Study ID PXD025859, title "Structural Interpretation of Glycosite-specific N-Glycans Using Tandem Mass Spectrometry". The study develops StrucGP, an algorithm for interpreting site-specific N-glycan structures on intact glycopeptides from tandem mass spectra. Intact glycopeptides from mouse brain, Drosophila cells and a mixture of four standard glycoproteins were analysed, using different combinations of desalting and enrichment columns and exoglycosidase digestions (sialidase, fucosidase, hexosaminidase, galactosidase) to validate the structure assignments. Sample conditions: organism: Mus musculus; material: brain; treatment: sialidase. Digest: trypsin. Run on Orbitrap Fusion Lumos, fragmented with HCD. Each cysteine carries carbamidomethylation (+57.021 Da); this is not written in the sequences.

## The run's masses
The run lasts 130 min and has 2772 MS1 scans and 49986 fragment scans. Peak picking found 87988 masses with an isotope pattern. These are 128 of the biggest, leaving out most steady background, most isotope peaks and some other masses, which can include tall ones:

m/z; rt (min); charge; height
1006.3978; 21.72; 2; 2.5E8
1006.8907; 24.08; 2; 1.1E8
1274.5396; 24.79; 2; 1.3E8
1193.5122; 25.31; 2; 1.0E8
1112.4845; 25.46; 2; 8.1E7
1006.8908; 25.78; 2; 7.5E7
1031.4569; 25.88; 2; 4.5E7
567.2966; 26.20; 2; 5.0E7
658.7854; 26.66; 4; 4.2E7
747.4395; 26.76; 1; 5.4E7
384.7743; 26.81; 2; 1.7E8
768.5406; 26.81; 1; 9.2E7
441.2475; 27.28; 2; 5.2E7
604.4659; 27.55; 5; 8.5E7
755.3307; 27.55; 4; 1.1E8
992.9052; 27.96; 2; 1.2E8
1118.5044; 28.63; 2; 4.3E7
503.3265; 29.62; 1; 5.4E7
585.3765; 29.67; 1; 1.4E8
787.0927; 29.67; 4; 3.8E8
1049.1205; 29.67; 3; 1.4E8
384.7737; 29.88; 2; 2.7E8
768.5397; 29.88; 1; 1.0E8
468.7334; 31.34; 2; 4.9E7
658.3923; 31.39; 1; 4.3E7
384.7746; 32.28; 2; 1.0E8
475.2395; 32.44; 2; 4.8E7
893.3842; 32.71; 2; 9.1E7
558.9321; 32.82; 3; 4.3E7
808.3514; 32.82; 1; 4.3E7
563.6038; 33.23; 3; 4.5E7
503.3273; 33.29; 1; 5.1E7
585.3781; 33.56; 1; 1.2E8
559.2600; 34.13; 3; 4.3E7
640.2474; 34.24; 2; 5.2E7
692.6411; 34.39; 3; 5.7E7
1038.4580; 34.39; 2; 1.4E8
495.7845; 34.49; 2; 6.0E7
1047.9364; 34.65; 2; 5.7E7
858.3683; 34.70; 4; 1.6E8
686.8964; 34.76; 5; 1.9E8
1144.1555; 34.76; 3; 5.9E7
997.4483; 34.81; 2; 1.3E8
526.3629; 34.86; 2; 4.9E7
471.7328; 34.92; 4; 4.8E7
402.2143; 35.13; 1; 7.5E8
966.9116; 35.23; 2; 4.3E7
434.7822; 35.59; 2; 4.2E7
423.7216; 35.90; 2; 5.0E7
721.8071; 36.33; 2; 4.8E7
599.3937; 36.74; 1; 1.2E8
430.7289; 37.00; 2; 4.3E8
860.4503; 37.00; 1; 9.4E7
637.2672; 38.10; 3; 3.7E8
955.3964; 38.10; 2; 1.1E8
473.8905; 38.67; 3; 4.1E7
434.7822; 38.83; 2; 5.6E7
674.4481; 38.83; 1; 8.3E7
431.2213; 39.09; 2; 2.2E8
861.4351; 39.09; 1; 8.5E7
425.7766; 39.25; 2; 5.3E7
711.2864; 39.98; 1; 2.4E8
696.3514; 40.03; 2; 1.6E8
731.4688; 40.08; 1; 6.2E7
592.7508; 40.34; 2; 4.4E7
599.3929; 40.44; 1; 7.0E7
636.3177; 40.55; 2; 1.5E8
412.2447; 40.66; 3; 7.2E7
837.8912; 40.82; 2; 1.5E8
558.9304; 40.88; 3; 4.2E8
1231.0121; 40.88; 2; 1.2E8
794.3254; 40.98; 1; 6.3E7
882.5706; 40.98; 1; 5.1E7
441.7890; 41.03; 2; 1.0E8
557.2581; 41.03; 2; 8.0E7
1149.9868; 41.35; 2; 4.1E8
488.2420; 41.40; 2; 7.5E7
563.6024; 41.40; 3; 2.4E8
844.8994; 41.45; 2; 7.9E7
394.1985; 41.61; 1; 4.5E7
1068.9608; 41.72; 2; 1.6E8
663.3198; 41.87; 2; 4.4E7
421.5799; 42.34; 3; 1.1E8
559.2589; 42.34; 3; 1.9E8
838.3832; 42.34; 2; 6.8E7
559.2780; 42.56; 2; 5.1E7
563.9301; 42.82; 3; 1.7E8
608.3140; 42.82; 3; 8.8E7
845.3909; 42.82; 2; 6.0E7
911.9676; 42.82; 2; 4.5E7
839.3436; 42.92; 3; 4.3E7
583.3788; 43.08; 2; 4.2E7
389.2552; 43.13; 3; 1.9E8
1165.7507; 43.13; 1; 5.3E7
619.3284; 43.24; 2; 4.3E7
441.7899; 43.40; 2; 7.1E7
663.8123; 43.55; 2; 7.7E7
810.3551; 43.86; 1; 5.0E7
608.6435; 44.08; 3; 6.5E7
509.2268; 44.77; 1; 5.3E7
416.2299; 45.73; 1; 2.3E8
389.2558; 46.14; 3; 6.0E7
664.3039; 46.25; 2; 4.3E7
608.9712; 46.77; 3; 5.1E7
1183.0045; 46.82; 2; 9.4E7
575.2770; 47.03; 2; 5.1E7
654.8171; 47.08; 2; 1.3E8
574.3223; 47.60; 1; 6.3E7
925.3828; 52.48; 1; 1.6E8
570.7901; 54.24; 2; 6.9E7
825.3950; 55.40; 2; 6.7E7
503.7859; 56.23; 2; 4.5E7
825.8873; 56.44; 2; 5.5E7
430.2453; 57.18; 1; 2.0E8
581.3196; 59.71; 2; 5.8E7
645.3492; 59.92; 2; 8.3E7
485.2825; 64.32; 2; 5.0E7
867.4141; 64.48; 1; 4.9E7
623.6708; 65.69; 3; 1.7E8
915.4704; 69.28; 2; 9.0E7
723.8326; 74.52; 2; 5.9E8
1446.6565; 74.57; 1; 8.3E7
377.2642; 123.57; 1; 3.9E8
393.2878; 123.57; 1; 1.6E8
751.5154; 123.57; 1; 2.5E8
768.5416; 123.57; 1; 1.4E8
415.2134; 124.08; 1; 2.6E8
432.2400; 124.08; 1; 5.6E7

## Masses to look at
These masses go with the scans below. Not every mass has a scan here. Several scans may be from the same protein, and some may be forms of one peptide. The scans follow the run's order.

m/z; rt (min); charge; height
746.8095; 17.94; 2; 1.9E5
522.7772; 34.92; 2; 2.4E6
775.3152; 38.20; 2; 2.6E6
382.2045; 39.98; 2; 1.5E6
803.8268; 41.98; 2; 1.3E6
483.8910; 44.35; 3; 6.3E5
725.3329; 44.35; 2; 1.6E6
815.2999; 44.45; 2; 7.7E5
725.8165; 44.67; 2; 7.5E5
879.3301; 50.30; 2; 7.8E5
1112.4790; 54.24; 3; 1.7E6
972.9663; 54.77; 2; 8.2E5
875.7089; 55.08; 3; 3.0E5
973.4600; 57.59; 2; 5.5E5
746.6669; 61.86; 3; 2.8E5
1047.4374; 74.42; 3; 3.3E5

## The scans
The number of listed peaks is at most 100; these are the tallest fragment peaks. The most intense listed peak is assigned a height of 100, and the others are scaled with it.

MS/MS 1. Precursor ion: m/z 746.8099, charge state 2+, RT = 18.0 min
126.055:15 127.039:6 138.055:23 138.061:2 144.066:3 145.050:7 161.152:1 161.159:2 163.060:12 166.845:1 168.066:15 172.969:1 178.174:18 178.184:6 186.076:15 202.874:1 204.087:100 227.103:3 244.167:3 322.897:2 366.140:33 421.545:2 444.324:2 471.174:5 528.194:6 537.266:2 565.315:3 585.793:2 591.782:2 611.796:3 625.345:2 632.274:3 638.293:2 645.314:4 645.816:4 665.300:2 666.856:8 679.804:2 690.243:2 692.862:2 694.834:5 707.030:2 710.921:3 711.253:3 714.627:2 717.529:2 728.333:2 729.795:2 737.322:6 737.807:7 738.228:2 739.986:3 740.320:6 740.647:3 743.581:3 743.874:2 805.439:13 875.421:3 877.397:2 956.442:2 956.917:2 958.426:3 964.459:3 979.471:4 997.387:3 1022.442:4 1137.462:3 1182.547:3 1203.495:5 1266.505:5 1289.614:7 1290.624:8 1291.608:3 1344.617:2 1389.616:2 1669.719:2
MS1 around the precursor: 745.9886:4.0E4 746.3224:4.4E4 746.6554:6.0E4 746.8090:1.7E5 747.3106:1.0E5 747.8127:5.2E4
Peak annotations: 1022.442 [y11], 1137.462 [y12], 1266.505 [y13], 227.103 [b2], 471.174 [b4], 528.194 [b5], 737.807 [p-18^2]
First choice: PEEDGEDNASGSASK, 0.60 / anything else, 0.40
From: Microtubule-associated protein 1B (Map1b, P14873), if the peptide is right

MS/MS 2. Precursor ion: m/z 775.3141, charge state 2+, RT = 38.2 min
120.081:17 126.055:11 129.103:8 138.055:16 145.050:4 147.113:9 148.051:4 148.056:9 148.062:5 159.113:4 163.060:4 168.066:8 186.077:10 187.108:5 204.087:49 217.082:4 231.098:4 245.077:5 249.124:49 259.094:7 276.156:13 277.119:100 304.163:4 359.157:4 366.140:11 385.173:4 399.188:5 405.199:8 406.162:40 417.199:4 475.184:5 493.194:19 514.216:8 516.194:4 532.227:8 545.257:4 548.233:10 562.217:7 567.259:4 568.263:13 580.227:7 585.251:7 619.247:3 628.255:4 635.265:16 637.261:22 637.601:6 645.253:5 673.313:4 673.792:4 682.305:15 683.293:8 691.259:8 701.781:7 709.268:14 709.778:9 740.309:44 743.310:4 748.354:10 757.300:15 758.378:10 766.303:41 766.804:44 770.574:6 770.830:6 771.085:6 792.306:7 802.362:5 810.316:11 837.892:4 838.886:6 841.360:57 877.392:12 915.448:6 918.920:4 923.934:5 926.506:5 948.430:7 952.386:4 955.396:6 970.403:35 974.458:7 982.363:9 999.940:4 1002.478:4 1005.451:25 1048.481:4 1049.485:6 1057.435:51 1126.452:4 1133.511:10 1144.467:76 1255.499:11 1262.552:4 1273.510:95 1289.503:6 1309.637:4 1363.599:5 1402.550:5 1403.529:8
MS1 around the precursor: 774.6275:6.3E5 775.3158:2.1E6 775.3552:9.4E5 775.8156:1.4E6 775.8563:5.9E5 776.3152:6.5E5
Peak annotations: 147.113 [y1], 276.156 [y2], 405.199 [y3], 568.263 [y4], 683.293 [y5], 740.309 [y6], 841.360 [y7], 970.403 [y8], 1057.435 [y9], 1144.467 [y10], 1273.510 [y11], 637.261 [y11^2], 1402.550 [y12], 701.781 [y12^2], 277.119 [b2], 406.162 [b3], 493.194 [b4], 580.227 [b5], 709.268 [b6], 810.316 [b7], 982.363 [b9], 129.103 [y1-18], 952.386 [y8-18], 1126.452 [y10-18], 1255.499 [y11-18], 628.255 [y11-18^2], 475.184 [b4-18], 562.217 [b5-18], 691.259 [b6-18], 792.306 [b7-18], 249.124 [a2], 766.303 [p-18^2], 766.804 [p-17^2], 217.082 [internal-ES], 231.098 [internal-ET], 259.094 [internal-EE], 120.081 [imm F]
First choice: FEESSETGDYEEK, 0.99
From: Microtubule-associated protein 1B (Map1b, P14873)

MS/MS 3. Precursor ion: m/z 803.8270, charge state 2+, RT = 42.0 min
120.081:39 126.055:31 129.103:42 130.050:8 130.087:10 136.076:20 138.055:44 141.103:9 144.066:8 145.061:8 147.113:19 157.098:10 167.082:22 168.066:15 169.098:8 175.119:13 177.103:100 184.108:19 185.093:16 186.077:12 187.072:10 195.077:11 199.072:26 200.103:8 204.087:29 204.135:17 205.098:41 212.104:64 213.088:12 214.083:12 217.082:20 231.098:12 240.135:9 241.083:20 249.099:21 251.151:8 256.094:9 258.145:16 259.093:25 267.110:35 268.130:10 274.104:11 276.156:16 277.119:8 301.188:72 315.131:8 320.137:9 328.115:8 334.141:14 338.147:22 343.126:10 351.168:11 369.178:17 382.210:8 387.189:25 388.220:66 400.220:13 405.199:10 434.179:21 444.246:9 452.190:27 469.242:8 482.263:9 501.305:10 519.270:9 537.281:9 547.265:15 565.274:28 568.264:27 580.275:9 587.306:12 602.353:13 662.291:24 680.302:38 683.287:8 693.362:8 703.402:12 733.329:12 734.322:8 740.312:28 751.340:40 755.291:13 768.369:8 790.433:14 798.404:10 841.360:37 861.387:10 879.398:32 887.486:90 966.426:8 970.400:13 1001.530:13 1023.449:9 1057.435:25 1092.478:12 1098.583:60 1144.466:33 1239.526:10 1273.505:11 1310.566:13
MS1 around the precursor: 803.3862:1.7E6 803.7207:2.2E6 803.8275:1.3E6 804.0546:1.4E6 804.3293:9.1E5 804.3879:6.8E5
Against scan 2, the neutral mass is about 57.03 Da heavier. Shared peaks include that scan's y4, y5, y6, y7, y8, y9, y10 and y11. Shifted by that mass: scan 2's b2 to 334.141 (b3 here).
Peak annotations: 147.113 [y1], 276.156 [y2], 405.199 [y3], 568.264 [y4], 683.287 [y5], 740.312 [y6], 841.360 [y7], 970.400 [y8], 1057.435 [y9], 1144.466 [y10], 1273.505 [y11], 205.098 [b2], 334.141 [b3], 129.103 [y1-18], 130.087 [y1-17], 258.145 [y2-18], 387.189 [y3-18], 177.103 [a2], 256.094 [internal-TGD-18], 274.104 [internal-TGD], 120.081 [imm F], 136.076 [imm Y]
First choice: GFEESSETGDYEEK, 0.99
From: Microtubule-associated protein 1B (Map1b, P14873)

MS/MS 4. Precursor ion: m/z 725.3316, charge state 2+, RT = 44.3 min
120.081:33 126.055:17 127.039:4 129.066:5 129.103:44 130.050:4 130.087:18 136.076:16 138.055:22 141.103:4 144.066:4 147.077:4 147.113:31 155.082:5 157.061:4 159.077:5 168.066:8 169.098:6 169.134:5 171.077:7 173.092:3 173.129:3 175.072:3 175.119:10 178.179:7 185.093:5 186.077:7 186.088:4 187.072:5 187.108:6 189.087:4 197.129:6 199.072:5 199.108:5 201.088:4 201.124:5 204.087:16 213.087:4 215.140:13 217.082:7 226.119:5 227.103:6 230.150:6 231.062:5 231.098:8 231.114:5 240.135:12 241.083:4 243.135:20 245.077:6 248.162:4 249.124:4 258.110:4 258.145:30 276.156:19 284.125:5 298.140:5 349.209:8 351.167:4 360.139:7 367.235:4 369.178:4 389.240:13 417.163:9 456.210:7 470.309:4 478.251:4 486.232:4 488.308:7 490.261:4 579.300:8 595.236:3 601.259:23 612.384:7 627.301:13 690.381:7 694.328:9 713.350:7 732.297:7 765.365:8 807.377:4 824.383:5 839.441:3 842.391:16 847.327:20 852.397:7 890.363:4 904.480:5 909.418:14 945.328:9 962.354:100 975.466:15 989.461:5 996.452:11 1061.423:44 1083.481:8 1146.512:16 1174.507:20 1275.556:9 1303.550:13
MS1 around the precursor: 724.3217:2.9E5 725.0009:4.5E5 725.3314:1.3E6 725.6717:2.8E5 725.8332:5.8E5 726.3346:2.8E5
Peak annotations: 147.113 [y1], 276.156 [y2], 389.240 [y3], 488.308 [y4], 486.232 [b4], 601.259 [b5], 732.297 [b6], 847.327 [b7], 962.354 [b8], 1061.423 [b9], 1174.507 [b10], 1303.550 [b11], 129.103 [y1-18], 130.087 [y1-17], 258.145 [y2-18], 945.328 [b8-17], 1146.512 [a10], 1275.556 [a11]
First choice: RAEEDMDDVLEK, 0.99
From: Microtubule-associated protein 1B (Map1b, P14873)

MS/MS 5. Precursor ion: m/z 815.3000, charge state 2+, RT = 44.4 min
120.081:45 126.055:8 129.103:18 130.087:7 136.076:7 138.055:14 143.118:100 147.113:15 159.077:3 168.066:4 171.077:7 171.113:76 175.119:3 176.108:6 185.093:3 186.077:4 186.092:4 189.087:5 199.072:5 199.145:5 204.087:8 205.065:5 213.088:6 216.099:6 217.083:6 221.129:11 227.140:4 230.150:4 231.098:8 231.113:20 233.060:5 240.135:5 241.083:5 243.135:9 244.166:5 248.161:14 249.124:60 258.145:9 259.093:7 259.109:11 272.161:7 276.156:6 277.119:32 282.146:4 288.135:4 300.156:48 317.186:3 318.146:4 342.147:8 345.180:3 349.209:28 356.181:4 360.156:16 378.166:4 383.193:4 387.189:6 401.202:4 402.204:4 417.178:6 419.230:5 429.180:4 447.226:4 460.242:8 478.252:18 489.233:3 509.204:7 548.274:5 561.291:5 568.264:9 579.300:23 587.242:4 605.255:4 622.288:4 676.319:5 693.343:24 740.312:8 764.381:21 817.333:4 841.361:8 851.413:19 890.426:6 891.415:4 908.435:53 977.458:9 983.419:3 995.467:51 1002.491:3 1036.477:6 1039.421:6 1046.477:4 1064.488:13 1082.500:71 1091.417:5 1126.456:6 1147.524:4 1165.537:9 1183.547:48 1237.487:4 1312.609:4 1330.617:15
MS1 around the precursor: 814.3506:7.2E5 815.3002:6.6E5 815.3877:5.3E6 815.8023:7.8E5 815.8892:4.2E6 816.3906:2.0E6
Against scan 2, the neutral mass is about 79.97 Da heavier. Recurring here: scan 2's b2, y1, y2, y4, y6 and y7.
Peak annotations: 147.113 [y1], 276.156 [y2], 568.264 [y4], 740.312 [y6], 841.361 [y7], 277.119 [b2], 129.103 [y1-18], 130.087 [y1-17], 258.145 [y2-18], 387.189 [y3-18], 1039.421 [y9-98], 1126.456 [y10-98], 259.109 [b2-18], 249.124 [a2], 378.166 [a3], 120.081 [imm F], 136.076 [imm Y]
First choice: FEESS[+79.9663]ETGDYEEK, 0.65 / FEES[+79.9663]SETGDYEEK, 0.25
Positional isomers that this scan does not fully resolve.
From: Microtubule-associated protein 1B (Map1b, P14873)

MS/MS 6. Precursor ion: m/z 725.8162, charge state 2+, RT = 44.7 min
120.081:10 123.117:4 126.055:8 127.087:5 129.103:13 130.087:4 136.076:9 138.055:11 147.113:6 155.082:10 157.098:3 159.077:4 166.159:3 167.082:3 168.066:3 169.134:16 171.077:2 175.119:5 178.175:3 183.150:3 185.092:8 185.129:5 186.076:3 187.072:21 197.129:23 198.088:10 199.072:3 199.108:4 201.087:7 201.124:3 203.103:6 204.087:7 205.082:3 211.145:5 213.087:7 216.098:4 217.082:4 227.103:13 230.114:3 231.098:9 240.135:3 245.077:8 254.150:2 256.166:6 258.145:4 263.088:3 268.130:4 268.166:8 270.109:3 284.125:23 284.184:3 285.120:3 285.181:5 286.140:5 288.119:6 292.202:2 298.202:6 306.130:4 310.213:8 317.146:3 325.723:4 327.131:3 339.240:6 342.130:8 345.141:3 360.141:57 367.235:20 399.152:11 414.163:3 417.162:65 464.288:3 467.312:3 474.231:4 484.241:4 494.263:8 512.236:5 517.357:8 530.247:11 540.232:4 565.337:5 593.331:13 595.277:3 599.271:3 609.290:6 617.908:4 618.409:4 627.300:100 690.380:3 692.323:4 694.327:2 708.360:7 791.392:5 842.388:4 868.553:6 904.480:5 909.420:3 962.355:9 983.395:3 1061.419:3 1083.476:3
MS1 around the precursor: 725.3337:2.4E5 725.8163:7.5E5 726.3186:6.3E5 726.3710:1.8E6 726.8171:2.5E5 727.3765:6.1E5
Peak annotations: 205.082 [y2], 306.130 [y3], 216.098 [b3], 345.141 [b4], 187.072 [y2-18], 288.119 [y3-18], 198.088 [b3-18], 327.131 [b4-18], 414.163 [b5-18], 317.146 [a4]
First choice: GSAESPDEGITTTEG, 0.70 / anything else, 0.30
From: Microtubule-associated protein 1B (Map1b, P14873), if the peptide is right

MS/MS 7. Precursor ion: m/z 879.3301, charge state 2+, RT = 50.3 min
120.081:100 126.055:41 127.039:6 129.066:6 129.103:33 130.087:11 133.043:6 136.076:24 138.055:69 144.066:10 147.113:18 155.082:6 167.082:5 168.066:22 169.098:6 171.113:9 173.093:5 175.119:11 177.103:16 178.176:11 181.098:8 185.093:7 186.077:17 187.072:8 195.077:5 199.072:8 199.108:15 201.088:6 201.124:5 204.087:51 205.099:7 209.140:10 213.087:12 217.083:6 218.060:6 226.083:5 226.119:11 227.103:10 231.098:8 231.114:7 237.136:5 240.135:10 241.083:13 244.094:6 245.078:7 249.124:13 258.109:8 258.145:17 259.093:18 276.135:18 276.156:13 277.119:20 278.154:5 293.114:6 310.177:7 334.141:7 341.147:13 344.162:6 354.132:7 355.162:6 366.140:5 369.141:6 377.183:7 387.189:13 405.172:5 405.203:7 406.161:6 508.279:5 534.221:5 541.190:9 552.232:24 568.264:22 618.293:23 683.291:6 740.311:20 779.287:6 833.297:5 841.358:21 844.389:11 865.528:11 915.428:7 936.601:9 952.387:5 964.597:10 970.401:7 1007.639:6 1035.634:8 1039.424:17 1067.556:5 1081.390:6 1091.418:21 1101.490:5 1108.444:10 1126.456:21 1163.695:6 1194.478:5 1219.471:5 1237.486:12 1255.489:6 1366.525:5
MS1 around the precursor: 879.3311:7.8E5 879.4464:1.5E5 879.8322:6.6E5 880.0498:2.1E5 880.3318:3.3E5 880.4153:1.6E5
Against scan 3, the neutral mass is about 151.01 Da heavier. Shared peaks include scan 3's y1, y2, y3, y4, y5, y6, y7 and y8.
Peak annotations: 147.113 [y1], 276.156 [y2], 405.203 [y3], 568.264 [y4], 683.291 [y5], 740.311 [y6], 841.358 [y7], 970.401 [y8], 129.066 [b2], 276.135 [b3], 534.221 [b5], 129.103 [y1-18], 130.087 [y1-17], 258.145 [y2-18], 387.189 [y3-18], 952.387 [y8-18], 1039.424 [y9-98], 1126.456 [y10-98], 1255.489 [b12-98], 334.141 [internal-GFE], 406.161 [internal-FEE], 120.081 [imm F], 136.076 [imm Y]
First choice: AGFEESS[+79.9663]ETGDYEEK, 0.80 / AGFEES[+79.9663]SETGDYEEK, 0.20
Positional isomers that this scan does not fully resolve.
From: Microtubule-associated protein 1B (Map1b, P14873)

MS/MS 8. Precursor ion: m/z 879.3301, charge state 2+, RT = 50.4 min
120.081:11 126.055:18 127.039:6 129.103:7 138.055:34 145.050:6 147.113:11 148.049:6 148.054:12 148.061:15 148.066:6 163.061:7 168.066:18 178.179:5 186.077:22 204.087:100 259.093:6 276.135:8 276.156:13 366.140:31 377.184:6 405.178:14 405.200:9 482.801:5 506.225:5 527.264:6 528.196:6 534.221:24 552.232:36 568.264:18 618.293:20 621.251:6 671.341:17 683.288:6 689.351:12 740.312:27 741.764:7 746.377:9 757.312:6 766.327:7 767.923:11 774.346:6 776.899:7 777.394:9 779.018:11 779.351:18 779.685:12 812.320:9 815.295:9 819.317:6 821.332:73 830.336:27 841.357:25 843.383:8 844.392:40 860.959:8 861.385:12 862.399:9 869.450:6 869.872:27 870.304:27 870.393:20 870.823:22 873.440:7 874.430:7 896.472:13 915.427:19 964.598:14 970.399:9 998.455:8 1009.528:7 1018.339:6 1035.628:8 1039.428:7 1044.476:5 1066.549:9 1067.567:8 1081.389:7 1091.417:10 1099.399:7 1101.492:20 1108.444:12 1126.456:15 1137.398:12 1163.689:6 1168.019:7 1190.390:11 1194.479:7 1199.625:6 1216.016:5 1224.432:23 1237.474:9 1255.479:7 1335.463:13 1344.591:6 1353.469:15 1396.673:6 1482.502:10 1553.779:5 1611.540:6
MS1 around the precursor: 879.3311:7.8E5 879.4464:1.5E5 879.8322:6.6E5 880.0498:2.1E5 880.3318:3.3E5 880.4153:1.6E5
Against scan 3, this peptide measures about 151.01 Da heavier. Shared peaks include that scan's y1, y2, y3, y4, y5, y6, y7 and y8.
Peak annotations: 147.113 [y1], 276.156 [y2], 405.200 [y3], 568.264 [y4], 683.288 [y5], 740.312 [y6], 841.357 [y7], 970.399 [y8], 1137.398 [y9], 1224.432 [y10], 741.764 [y12^2], 815.295 [y13^2], 276.135 [b3], 405.178 [b4], 534.221 [b5], 621.251 [b6], 1018.339 [b9], 1190.390 [b11], 1353.469 [b12], 1482.502 [b13], 1611.540 [b14], 129.103 [y1-18], 1039.428 [y9-98], 1126.456 [y10-98], 819.317 [b8-98], 1255.479 [b12-98], 377.184 [a4], 506.225 [a5], 830.336 [p-98^2], 870.823 [p-17^2], 120.081 [imm F]
First choice: AGFEESS[+79.9663]ETGDYEEK, 0.99
From: Microtubule-associated protein 1B (Map1b, P14873)

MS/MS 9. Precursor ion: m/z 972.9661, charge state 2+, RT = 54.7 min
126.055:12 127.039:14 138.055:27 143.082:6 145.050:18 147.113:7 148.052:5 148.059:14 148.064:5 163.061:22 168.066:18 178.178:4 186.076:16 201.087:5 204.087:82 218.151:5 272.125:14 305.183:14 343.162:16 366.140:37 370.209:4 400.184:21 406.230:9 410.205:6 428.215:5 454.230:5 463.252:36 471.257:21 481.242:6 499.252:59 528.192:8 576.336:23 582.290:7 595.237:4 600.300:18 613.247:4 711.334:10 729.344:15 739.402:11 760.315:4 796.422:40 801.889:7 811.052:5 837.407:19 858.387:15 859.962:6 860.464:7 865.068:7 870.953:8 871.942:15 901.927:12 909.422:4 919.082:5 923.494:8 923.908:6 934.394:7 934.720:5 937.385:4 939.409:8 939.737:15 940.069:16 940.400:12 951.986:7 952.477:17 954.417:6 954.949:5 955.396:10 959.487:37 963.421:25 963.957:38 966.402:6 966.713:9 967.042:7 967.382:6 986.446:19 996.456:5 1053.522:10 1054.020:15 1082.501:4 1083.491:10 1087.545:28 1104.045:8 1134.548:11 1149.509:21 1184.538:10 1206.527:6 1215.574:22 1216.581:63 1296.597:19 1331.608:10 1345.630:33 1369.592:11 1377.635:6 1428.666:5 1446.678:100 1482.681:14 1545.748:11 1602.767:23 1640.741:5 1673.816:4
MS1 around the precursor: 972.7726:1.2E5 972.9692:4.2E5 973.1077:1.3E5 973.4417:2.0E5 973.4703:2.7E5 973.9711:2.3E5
Peak annotations: 147.113 [y1], 218.151 [y2], 305.183 [y3], 406.230 [y4], 463.252 [y5], 576.336 [y6], 739.402 [y7], 796.422 [y8], 959.487 [y9], 1087.545 [y10], 1216.581 [y11], 1345.630 [y12], 1446.678 [y13], 1545.748 [y14], 1602.767 [y15], 801.889 [y15^2], 1673.816 [y16], 837.407 [y16^2], 901.927 [y17^2], 143.082 [b2], 272.125 [b3], 343.162 [b4], 400.184 [b5], 499.252 [b6], 600.300 [b7], 729.344 [b8], 858.387 [b9], 986.446 [b10], 1149.509 [b11], 1206.527 [b12], 1369.592 [b13], 1482.681 [b14], 1640.741 [b16], 1428.666 [y13-18], 481.242 [b6-18], 582.290 [b7-18], 711.334 [b8-18], 471.257 [a6], 963.957 [p-18^2], 201.087 [internal-AE]
First choice: AAEAGVTEEQYGYLGTSAK, 0.99
From: Microtubule-associated protein 1B (Map1b, P14873)

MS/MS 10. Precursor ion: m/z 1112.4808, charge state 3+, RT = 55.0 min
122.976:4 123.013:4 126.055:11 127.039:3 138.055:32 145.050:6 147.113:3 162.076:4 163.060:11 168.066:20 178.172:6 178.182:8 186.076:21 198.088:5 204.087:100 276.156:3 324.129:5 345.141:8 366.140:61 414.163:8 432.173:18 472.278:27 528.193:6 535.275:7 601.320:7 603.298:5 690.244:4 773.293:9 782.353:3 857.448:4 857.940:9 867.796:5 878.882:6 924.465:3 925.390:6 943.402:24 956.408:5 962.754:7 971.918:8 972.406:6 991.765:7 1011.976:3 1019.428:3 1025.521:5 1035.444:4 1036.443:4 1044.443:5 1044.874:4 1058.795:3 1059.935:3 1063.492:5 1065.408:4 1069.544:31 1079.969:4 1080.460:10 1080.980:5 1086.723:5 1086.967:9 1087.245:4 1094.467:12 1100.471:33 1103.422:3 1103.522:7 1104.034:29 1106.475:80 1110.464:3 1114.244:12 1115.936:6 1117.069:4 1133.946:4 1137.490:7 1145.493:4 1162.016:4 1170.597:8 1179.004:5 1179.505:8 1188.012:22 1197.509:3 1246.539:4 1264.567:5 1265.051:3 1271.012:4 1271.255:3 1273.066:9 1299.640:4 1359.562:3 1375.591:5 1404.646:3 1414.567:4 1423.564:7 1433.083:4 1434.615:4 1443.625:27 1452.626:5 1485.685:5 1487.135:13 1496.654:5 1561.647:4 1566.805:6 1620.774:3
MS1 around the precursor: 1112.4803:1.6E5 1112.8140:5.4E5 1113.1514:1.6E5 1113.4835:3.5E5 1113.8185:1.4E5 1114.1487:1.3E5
Peak annotations: 147.113 [y1], 276.156 [y2], 472.278 [y4], 601.320 [y5], 1069.544 [y9], 535.275 [y9^2], 1170.597 [y10], 1299.640 [y11], 1452.626 [y26^2], 345.141 [b4], 432.173 [b5], 773.293 [b8], 943.402 [b10], 1044.443 [b11], 1145.493 [b12], 1246.539 [b13], 1375.591 [b14], 1561.647 [b16], 878.882 [y15-18^2], 971.918 [y17-18^2], 972.406 [y17-17^2], 1036.443 [y18-18^2], 1086.967 [y19-18^2], 1137.490 [y20-18^2], 1188.012 [y21-18^2], 1273.066 [y23-18^2], 1443.625 [y26-18^2], 1487.135 [y27-18^2], 198.088 [b3-18], 414.163 [b5-18], 925.390 [b10-18], 1106.475 [p-18^3]
First choice: GSAESPDEGITTTEGEGECEQ[+0.9840]TPEELEPVEK, 0.98
From: Microtubule-associated protein 1B (Map1b, P14873)

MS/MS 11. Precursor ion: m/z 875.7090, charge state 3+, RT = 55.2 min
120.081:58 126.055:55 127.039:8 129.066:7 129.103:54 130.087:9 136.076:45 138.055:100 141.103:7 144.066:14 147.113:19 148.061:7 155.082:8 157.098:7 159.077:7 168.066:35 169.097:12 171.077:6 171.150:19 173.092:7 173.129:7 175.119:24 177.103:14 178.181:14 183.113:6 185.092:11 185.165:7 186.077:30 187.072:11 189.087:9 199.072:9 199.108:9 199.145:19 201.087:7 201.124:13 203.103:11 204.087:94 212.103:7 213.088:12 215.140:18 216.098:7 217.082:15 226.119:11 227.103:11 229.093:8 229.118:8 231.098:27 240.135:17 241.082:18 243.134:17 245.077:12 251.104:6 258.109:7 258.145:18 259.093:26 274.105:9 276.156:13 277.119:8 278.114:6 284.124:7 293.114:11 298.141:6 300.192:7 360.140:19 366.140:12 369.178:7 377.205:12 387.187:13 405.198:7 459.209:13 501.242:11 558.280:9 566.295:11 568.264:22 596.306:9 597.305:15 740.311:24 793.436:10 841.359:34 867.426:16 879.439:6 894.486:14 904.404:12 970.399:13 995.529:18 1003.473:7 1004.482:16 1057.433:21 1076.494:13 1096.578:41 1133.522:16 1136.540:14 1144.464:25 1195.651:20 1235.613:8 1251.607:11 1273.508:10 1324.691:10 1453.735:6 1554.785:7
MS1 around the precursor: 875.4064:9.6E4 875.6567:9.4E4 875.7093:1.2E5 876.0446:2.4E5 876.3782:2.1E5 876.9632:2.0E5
Against scan 3, the neutral mass is about 1018.47 Da heavier. Recurring here: scan 3's y3, y4, y6, y7, y8, y9, y10 and y11.
Peak annotations: 147.113 [y1], 276.156 [y2], 405.198 [y3], 203.103 [y3^2], 568.264 [y4], 740.311 [y6], 841.359 [y7], 970.399 [y8], 1057.433 [y9], 1144.464 [y10], 1273.508 [y11], 243.134 [b2], 1076.494 [b10], 129.103 [y1-18], 130.087 [y1-17], 258.145 [y2-18], 387.187 [y3-18], 215.140 [a2], 258.109 [internal-EGA], 274.105 [internal-TGD], 120.081 [imm F], 136.076 [imm Y]
First choice: IEKFEDEGAGFEESSETGDYEEK, 0.99
From: Microtubule-associated protein 1B (Map1b, P14873)

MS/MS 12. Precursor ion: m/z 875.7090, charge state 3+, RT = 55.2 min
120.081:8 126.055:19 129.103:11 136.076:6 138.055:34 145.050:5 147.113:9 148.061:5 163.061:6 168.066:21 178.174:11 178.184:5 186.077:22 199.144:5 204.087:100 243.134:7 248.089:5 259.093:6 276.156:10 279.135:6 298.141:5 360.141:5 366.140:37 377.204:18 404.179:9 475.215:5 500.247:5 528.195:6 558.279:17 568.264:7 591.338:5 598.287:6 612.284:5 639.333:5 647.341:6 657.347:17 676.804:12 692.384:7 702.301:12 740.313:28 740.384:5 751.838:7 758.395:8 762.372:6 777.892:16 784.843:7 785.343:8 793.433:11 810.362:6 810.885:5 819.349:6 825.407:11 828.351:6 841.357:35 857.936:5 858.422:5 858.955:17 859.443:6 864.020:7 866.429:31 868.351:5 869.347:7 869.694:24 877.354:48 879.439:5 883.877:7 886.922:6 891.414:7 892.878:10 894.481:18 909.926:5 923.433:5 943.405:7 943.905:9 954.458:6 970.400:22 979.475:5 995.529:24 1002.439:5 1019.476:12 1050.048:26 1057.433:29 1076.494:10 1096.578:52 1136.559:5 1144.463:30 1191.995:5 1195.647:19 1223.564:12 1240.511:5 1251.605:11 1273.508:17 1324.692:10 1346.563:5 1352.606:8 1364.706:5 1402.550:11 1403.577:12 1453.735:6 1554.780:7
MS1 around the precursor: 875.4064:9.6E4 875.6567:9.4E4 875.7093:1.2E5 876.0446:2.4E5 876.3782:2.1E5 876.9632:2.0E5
Same precursor as scan 11 and at about the same time. The peaks in common include that scan's y2, y4, y6, y7, y8, y9, y10 and y11.
Peak annotations: 147.113 [y1], 276.156 [y2], 568.264 [y4], 740.313 [y6], 841.357 [y7], 970.400 [y8], 1057.433 [y9], 1144.463 [y10], 1273.508 [y11], 1402.550 [y12], 1191.995 [y21^2], 243.134 [b2], 647.341 [b5], 762.372 [b6], 891.414 [b7], 1019.476 [b9], 1076.494 [b10], 1223.564 [b11], 612.284 [b11^2], 1352.606 [b12], 676.804 [b12^2], 784.843 [b14^2], 828.351 [b15^2], 892.878 [b16^2], 943.405 [b17^2], 129.103 [y1-18], 1002.439 [b9-17], 819.349 [b15-18^2], 883.877 [b16-18^2], 869.694 [p-18^3], 120.081 [imm F], 136.076 [imm Y], 785.343 [b14^2 iso1], 943.905 [b17^2 iso1]
First choice: IEKFEDEGAGFEESSETGDYEEK, 0.99
From: Microtubule-associated protein 1B (Map1b, P14873)

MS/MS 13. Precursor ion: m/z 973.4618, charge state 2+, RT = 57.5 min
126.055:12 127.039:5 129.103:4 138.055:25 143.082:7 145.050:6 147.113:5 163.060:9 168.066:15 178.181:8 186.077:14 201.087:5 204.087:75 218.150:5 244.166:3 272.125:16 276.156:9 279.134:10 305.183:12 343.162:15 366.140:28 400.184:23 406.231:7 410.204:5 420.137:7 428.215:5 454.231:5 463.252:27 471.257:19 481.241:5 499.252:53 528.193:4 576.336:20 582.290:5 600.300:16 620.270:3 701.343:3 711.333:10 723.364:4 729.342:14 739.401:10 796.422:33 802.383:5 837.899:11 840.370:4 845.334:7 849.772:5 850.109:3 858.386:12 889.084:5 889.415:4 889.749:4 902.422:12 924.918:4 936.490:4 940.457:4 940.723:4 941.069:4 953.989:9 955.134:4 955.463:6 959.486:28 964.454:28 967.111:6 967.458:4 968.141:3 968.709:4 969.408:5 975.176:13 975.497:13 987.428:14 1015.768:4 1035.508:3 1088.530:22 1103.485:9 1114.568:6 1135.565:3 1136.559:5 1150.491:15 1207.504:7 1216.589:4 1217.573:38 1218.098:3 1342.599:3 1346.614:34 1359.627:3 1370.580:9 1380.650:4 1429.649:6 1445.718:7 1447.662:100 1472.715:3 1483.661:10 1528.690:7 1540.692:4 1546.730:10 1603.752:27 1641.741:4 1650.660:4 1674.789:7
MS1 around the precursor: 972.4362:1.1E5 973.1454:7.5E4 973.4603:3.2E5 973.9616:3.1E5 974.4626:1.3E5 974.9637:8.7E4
Relative to scan 9, this peptide measures about 0.99 Da heavier. Shared peaks include scan 9's y2, y3, y4, y5, y6, y7, y8 and y9. Moved by the same mass: that scan's b10 to 987.428, b11 to 1150.491, b12 to 1207.504, b13 to 1370.580, b14 to 1483.661.
Peak annotations: 147.113 [y1], 218.150 [y2], 305.183 [y3], 406.231 [y4], 463.252 [y5], 576.336 [y6], 739.401 [y7], 796.422 [y8], 959.486 [y9], 1088.530 [y10], 1217.573 [y11], 1346.614 [y12], 1447.662 [y13], 1546.730 [y14], 1603.752 [y15], 802.383 [y15^2], 1674.789 [y16], 837.899 [y16^2], 902.422 [y17^2], 143.082 [b2], 272.125 [b3], 343.162 [b4], 400.184 [b5], 499.252 [b6], 600.300 [b7], 729.342 [b8], 858.386 [b9], 987.428 [b10], 1150.491 [b11], 1207.504 [b12], 1370.580 [b13], 1483.661 [b14], 1540.692 [b15], 1641.741 [b16], 129.103 [y1-18], 1429.649 [y13-18], 481.241 [b6-18], 582.290 [b7-18], 711.333 [b8-18], 840.370 [b9-18], 471.257 [a6], 701.343 [a8], 964.454 [p-18^2], 201.087 [internal-AE]
First choice: AAEAGVTEEQ[+0.9840]YGYLGTSAK, 0.99
From: Microtubule-associated protein 1B (Map1b, P14873)

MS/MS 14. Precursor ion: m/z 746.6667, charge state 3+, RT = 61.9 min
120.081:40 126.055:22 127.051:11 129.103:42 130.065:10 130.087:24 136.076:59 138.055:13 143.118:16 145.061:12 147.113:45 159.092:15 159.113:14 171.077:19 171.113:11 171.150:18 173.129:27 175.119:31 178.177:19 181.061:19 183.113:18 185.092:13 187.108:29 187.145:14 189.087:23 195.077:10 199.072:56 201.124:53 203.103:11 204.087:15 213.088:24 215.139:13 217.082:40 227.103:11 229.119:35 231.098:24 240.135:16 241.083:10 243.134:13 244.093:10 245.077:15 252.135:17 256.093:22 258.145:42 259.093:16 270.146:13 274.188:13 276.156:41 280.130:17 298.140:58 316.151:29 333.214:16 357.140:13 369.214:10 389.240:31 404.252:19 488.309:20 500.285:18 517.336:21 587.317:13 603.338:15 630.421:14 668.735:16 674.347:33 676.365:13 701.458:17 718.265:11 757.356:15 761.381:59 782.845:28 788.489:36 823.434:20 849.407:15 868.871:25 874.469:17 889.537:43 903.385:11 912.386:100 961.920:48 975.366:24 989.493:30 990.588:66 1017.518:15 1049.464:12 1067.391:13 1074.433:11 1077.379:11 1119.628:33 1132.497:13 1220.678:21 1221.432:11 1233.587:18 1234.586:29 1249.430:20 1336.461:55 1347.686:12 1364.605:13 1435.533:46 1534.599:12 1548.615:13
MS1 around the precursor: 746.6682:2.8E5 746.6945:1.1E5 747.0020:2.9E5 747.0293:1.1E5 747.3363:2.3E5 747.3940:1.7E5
Against scan 4, the neutral mass is about 788.33 Da heavier. The peaks in common include scan 4's y1, y2, y3 and y4.
Peak annotations: 147.113 [y1], 276.156 [y2], 389.240 [y3], 488.309 [y4], 603.338 [y5], 849.407 [y7], 782.845 [y13^2], 868.871 [y15^2], 912.386 [y16^2], 961.920 [y17^2], 217.082 [b2], 316.151 [b3], 129.103 [y1-18], 130.087 [y1-17], 258.145 [y2-18], 903.385 [y16-18^2], 199.072 [b2-18], 298.140 [b3-18], 189.087 [a2]
First choice: ESVVSGDDRAEEDMDDVLEK, 0.99
From: Microtubule-associated protein 1B (Map1b, P14873)

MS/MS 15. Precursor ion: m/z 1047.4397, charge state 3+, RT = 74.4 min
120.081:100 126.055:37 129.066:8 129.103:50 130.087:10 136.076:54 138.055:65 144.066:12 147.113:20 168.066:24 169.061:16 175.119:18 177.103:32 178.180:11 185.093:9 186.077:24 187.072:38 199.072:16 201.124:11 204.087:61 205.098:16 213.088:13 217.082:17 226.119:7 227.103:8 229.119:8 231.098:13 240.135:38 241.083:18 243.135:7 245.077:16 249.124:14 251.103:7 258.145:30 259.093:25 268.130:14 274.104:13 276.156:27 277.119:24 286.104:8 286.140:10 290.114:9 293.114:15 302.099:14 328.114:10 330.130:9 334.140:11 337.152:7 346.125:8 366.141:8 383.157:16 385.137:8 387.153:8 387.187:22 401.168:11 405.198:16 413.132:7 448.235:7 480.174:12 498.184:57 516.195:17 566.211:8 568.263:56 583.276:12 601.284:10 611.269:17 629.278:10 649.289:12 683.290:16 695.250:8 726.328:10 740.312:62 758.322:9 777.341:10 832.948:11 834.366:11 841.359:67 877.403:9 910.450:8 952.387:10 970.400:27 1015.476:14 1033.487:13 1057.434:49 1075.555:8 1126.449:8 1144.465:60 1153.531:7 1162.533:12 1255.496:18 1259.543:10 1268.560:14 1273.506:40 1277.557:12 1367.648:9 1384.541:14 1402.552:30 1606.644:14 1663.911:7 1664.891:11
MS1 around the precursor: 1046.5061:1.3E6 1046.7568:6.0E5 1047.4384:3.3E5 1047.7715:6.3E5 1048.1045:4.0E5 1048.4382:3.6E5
Relative to scan 11, the neutral mass is about 515.19 Da heavier. Shared peaks include that scan's y3, y4, y6, y7, y8, y9, y10 and y11. Shifted by that mass: scan 11's b2 to 758.322 (b7 here).
Peak annotations: 147.113 [y1], 276.156 [y2], 405.198 [y3], 568.263 [y4], 683.290 [y5], 740.312 [y6], 841.359 [y7], 970.400 [y8], 1057.434 [y9], 1144.465 [y10], 1273.506 [y11], 1402.552 [y12], 1606.644 [y14], 187.072 [b2], 286.140 [b3], 401.168 [b4], 516.195 [b5], 629.278 [b6], 758.322 [b7], 1033.487 [b9], 1162.533 [b10], 1277.557 [b11], 129.103 [y1-18], 130.087 [y1-17], 387.187 [y3-18], 952.387 [y8-18], 1126.449 [y10-18], 1255.496 [y11-18], 1384.541 [y12-18], 169.061 [b2-18], 268.130 [b3-18], 383.157 [b4-18], 498.184 [b5-18], 611.269 [b6-18], 1015.476 [b9-18], 1259.543 [b11-18], 258.145 [a3], 601.284 [a6], 129.066 [internal-GA], 177.103 [internal-GF-28], 199.072 [internal-ES-18], 201.124 [internal-DI-28], 205.098 [internal-GF], 213.088 [internal-ET-18], 217.082 [internal-ES], 229.119 [internal-DI], 231.098 [internal-ET], 241.083 [internal-EE-18], 243.135 [internal-IE], 245.077 [internal-ED], 249.124 [internal-FE-28], 259.093 [internal-EE], 274.104 [internal-TGD], 277.119 [internal-FE], 293.114 [internal-YE], 302.099 [internal-DEG], 328.114 [internal-EES-18], 330.130 [internal-VDD], 334.140 [internal-GFE], 346.125 [internal-EES], 387.153 [internal-GVDD], 120.081 [imm F], 136.076 [imm Y]
First choice: Q[+0.9840]GVDDIEKFEDEGAGFEESSETGDYEEK, 0.99
From: Microtubule-associated protein 1B (Map1b, P14873)

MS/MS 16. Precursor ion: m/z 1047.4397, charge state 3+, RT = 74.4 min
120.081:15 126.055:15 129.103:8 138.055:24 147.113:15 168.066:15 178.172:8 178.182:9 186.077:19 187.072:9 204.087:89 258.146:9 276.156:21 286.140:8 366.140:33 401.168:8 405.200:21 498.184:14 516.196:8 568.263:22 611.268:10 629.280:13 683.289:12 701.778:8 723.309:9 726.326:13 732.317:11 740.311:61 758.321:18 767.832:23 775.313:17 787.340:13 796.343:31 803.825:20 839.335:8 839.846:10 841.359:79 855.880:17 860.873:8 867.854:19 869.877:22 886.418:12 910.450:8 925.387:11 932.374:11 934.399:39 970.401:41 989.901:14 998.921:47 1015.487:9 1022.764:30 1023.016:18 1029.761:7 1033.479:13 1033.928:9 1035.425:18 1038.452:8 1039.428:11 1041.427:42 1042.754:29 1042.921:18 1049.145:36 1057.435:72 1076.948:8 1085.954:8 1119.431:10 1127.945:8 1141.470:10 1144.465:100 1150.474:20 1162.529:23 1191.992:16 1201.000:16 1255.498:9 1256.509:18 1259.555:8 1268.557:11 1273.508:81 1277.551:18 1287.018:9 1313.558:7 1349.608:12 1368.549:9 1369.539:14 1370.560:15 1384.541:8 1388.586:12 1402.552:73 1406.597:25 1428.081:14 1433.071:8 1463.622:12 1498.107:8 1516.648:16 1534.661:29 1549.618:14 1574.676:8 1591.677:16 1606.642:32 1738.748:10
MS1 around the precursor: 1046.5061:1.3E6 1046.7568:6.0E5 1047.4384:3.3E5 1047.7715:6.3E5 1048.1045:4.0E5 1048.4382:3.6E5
The same precursor as scan 15 and at about the same time. The peaks in common include scan 15's y6, y7, y8, y9, y10, y11, y12 and y14.
Peak annotations: 147.113 [y1], 276.156 [y2], 405.200 [y3], 568.263 [y4], 683.289 [y5], 740.311 [y6], 841.359 [y7], 970.401 [y8], 1057.435 [y9], 1144.465 [y10], 1273.508 [y11], 1402.552 [y12], 701.778 [y12^2], 1549.618 [y13], 775.313 [y13^2], 1606.642 [y14], 803.825 [y14^2], 867.854 [y16^2], 932.374 [y17^2], 1127.945 [y20^2], 1191.992 [y21^2], 1256.509 [y22^2], 1370.560 [y24^2], 1428.081 [y25^2], 187.072 [b2], 286.140 [b3], 401.168 [b4], 516.196 [b5], 629.280 [b6], 758.321 [b7], 886.418 [b8], 1033.479 [b9], 1162.529 [b10], 1277.551 [b11], 1406.597 [b12], 1463.622 [b13], 732.317 [b13^2], 1534.661 [b14], 767.832 [b14^2], 1591.677 [b15], 796.343 [b15^2], 1738.748 [b16], 869.877 [b16^2], 934.399 [b17^2], 998.921 [b18^2], 1085.954 [b20^2], 1150.474 [b21^2], 1201.000 [b22^2], 1287.018 [b24^2], 1368.549 [b25^2], 1433.071 [b26^2], 129.103 [y1-18], 1039.428 [y9-18], 1255.498 [y11-18], 1384.541 [y12-18], 1119.431 [y20-17^2], 498.184 [b5-18], 611.268 [b6-18], 1259.555 [b11-18], 1388.586 [b12-18], 723.309 [b13-18^2], 1516.648 [b14-18], 787.340 [b15-18^2], 860.873 [b16-18^2], 925.387 [b17-18^2], 1033.928 [b19-17^2], 1076.948 [b20-18^2], 1141.470 [b21-18^2], 258.146 [a3], 1041.427 [p-18^3], 120.081 [imm F]
First choice: Q[+0.9840]GVDDIEKFEDEGAGFEESSETGDYEEK, 0.98
From: Microtubule-associated protein 1B (Map1b, P14873)

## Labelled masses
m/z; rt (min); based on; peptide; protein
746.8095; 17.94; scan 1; PEEDGEDNASGSASK (uncertain); Map1b, if the peptide is right
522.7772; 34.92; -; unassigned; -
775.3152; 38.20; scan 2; FEESSETGDYEEK; Map1b
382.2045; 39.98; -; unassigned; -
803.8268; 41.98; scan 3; GFEESSETGDYEEK; Map1b
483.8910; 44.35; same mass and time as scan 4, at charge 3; RAEEDMDDVLEK; Map1b
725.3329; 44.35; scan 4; RAEEDMDDVLEK; Map1b
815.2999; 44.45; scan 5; FEESS[+79.9663]ETGDYEEK (site uncertain); Map1b
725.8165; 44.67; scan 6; GSAESPDEGITTTEG (uncertain); Map1b, if the peptide is right
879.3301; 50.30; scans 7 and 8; AGFEESS[+79.9663]ETGDYEEK; Map1b
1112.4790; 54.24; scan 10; GSAESPDEGITTTEGEGECEQ[+0.9840]TPEELEPVEK; Map1b
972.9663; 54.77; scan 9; AAEAGVTEEQYGYLGTSAK; Map1b
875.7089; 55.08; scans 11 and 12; IEKFEDEGAGFEESSETGDYEEK; Map1b
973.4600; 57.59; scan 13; AAEAGVTEEQ[+0.9840]YGYLGTSAK; Map1b
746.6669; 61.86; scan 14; ESVVSGDDRAEEDMDDVLEK; Map1b
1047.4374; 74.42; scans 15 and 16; Q[+0.9840]GVDDIEKFEDEGAGFEESSETGDYEEK; Map1b

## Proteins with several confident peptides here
- Scans 2, 3, 4, 5, 7, 8, 9, 10, 11, 12, 13, 14, 15 and 16: 9 peptides of Microtubule-associated protein 1B (Map1b, P14873). These scans cover residues 884-942, 988-1007 and 1049-1067 of its 2464 residues. Scans 1 and 6 may belong here too.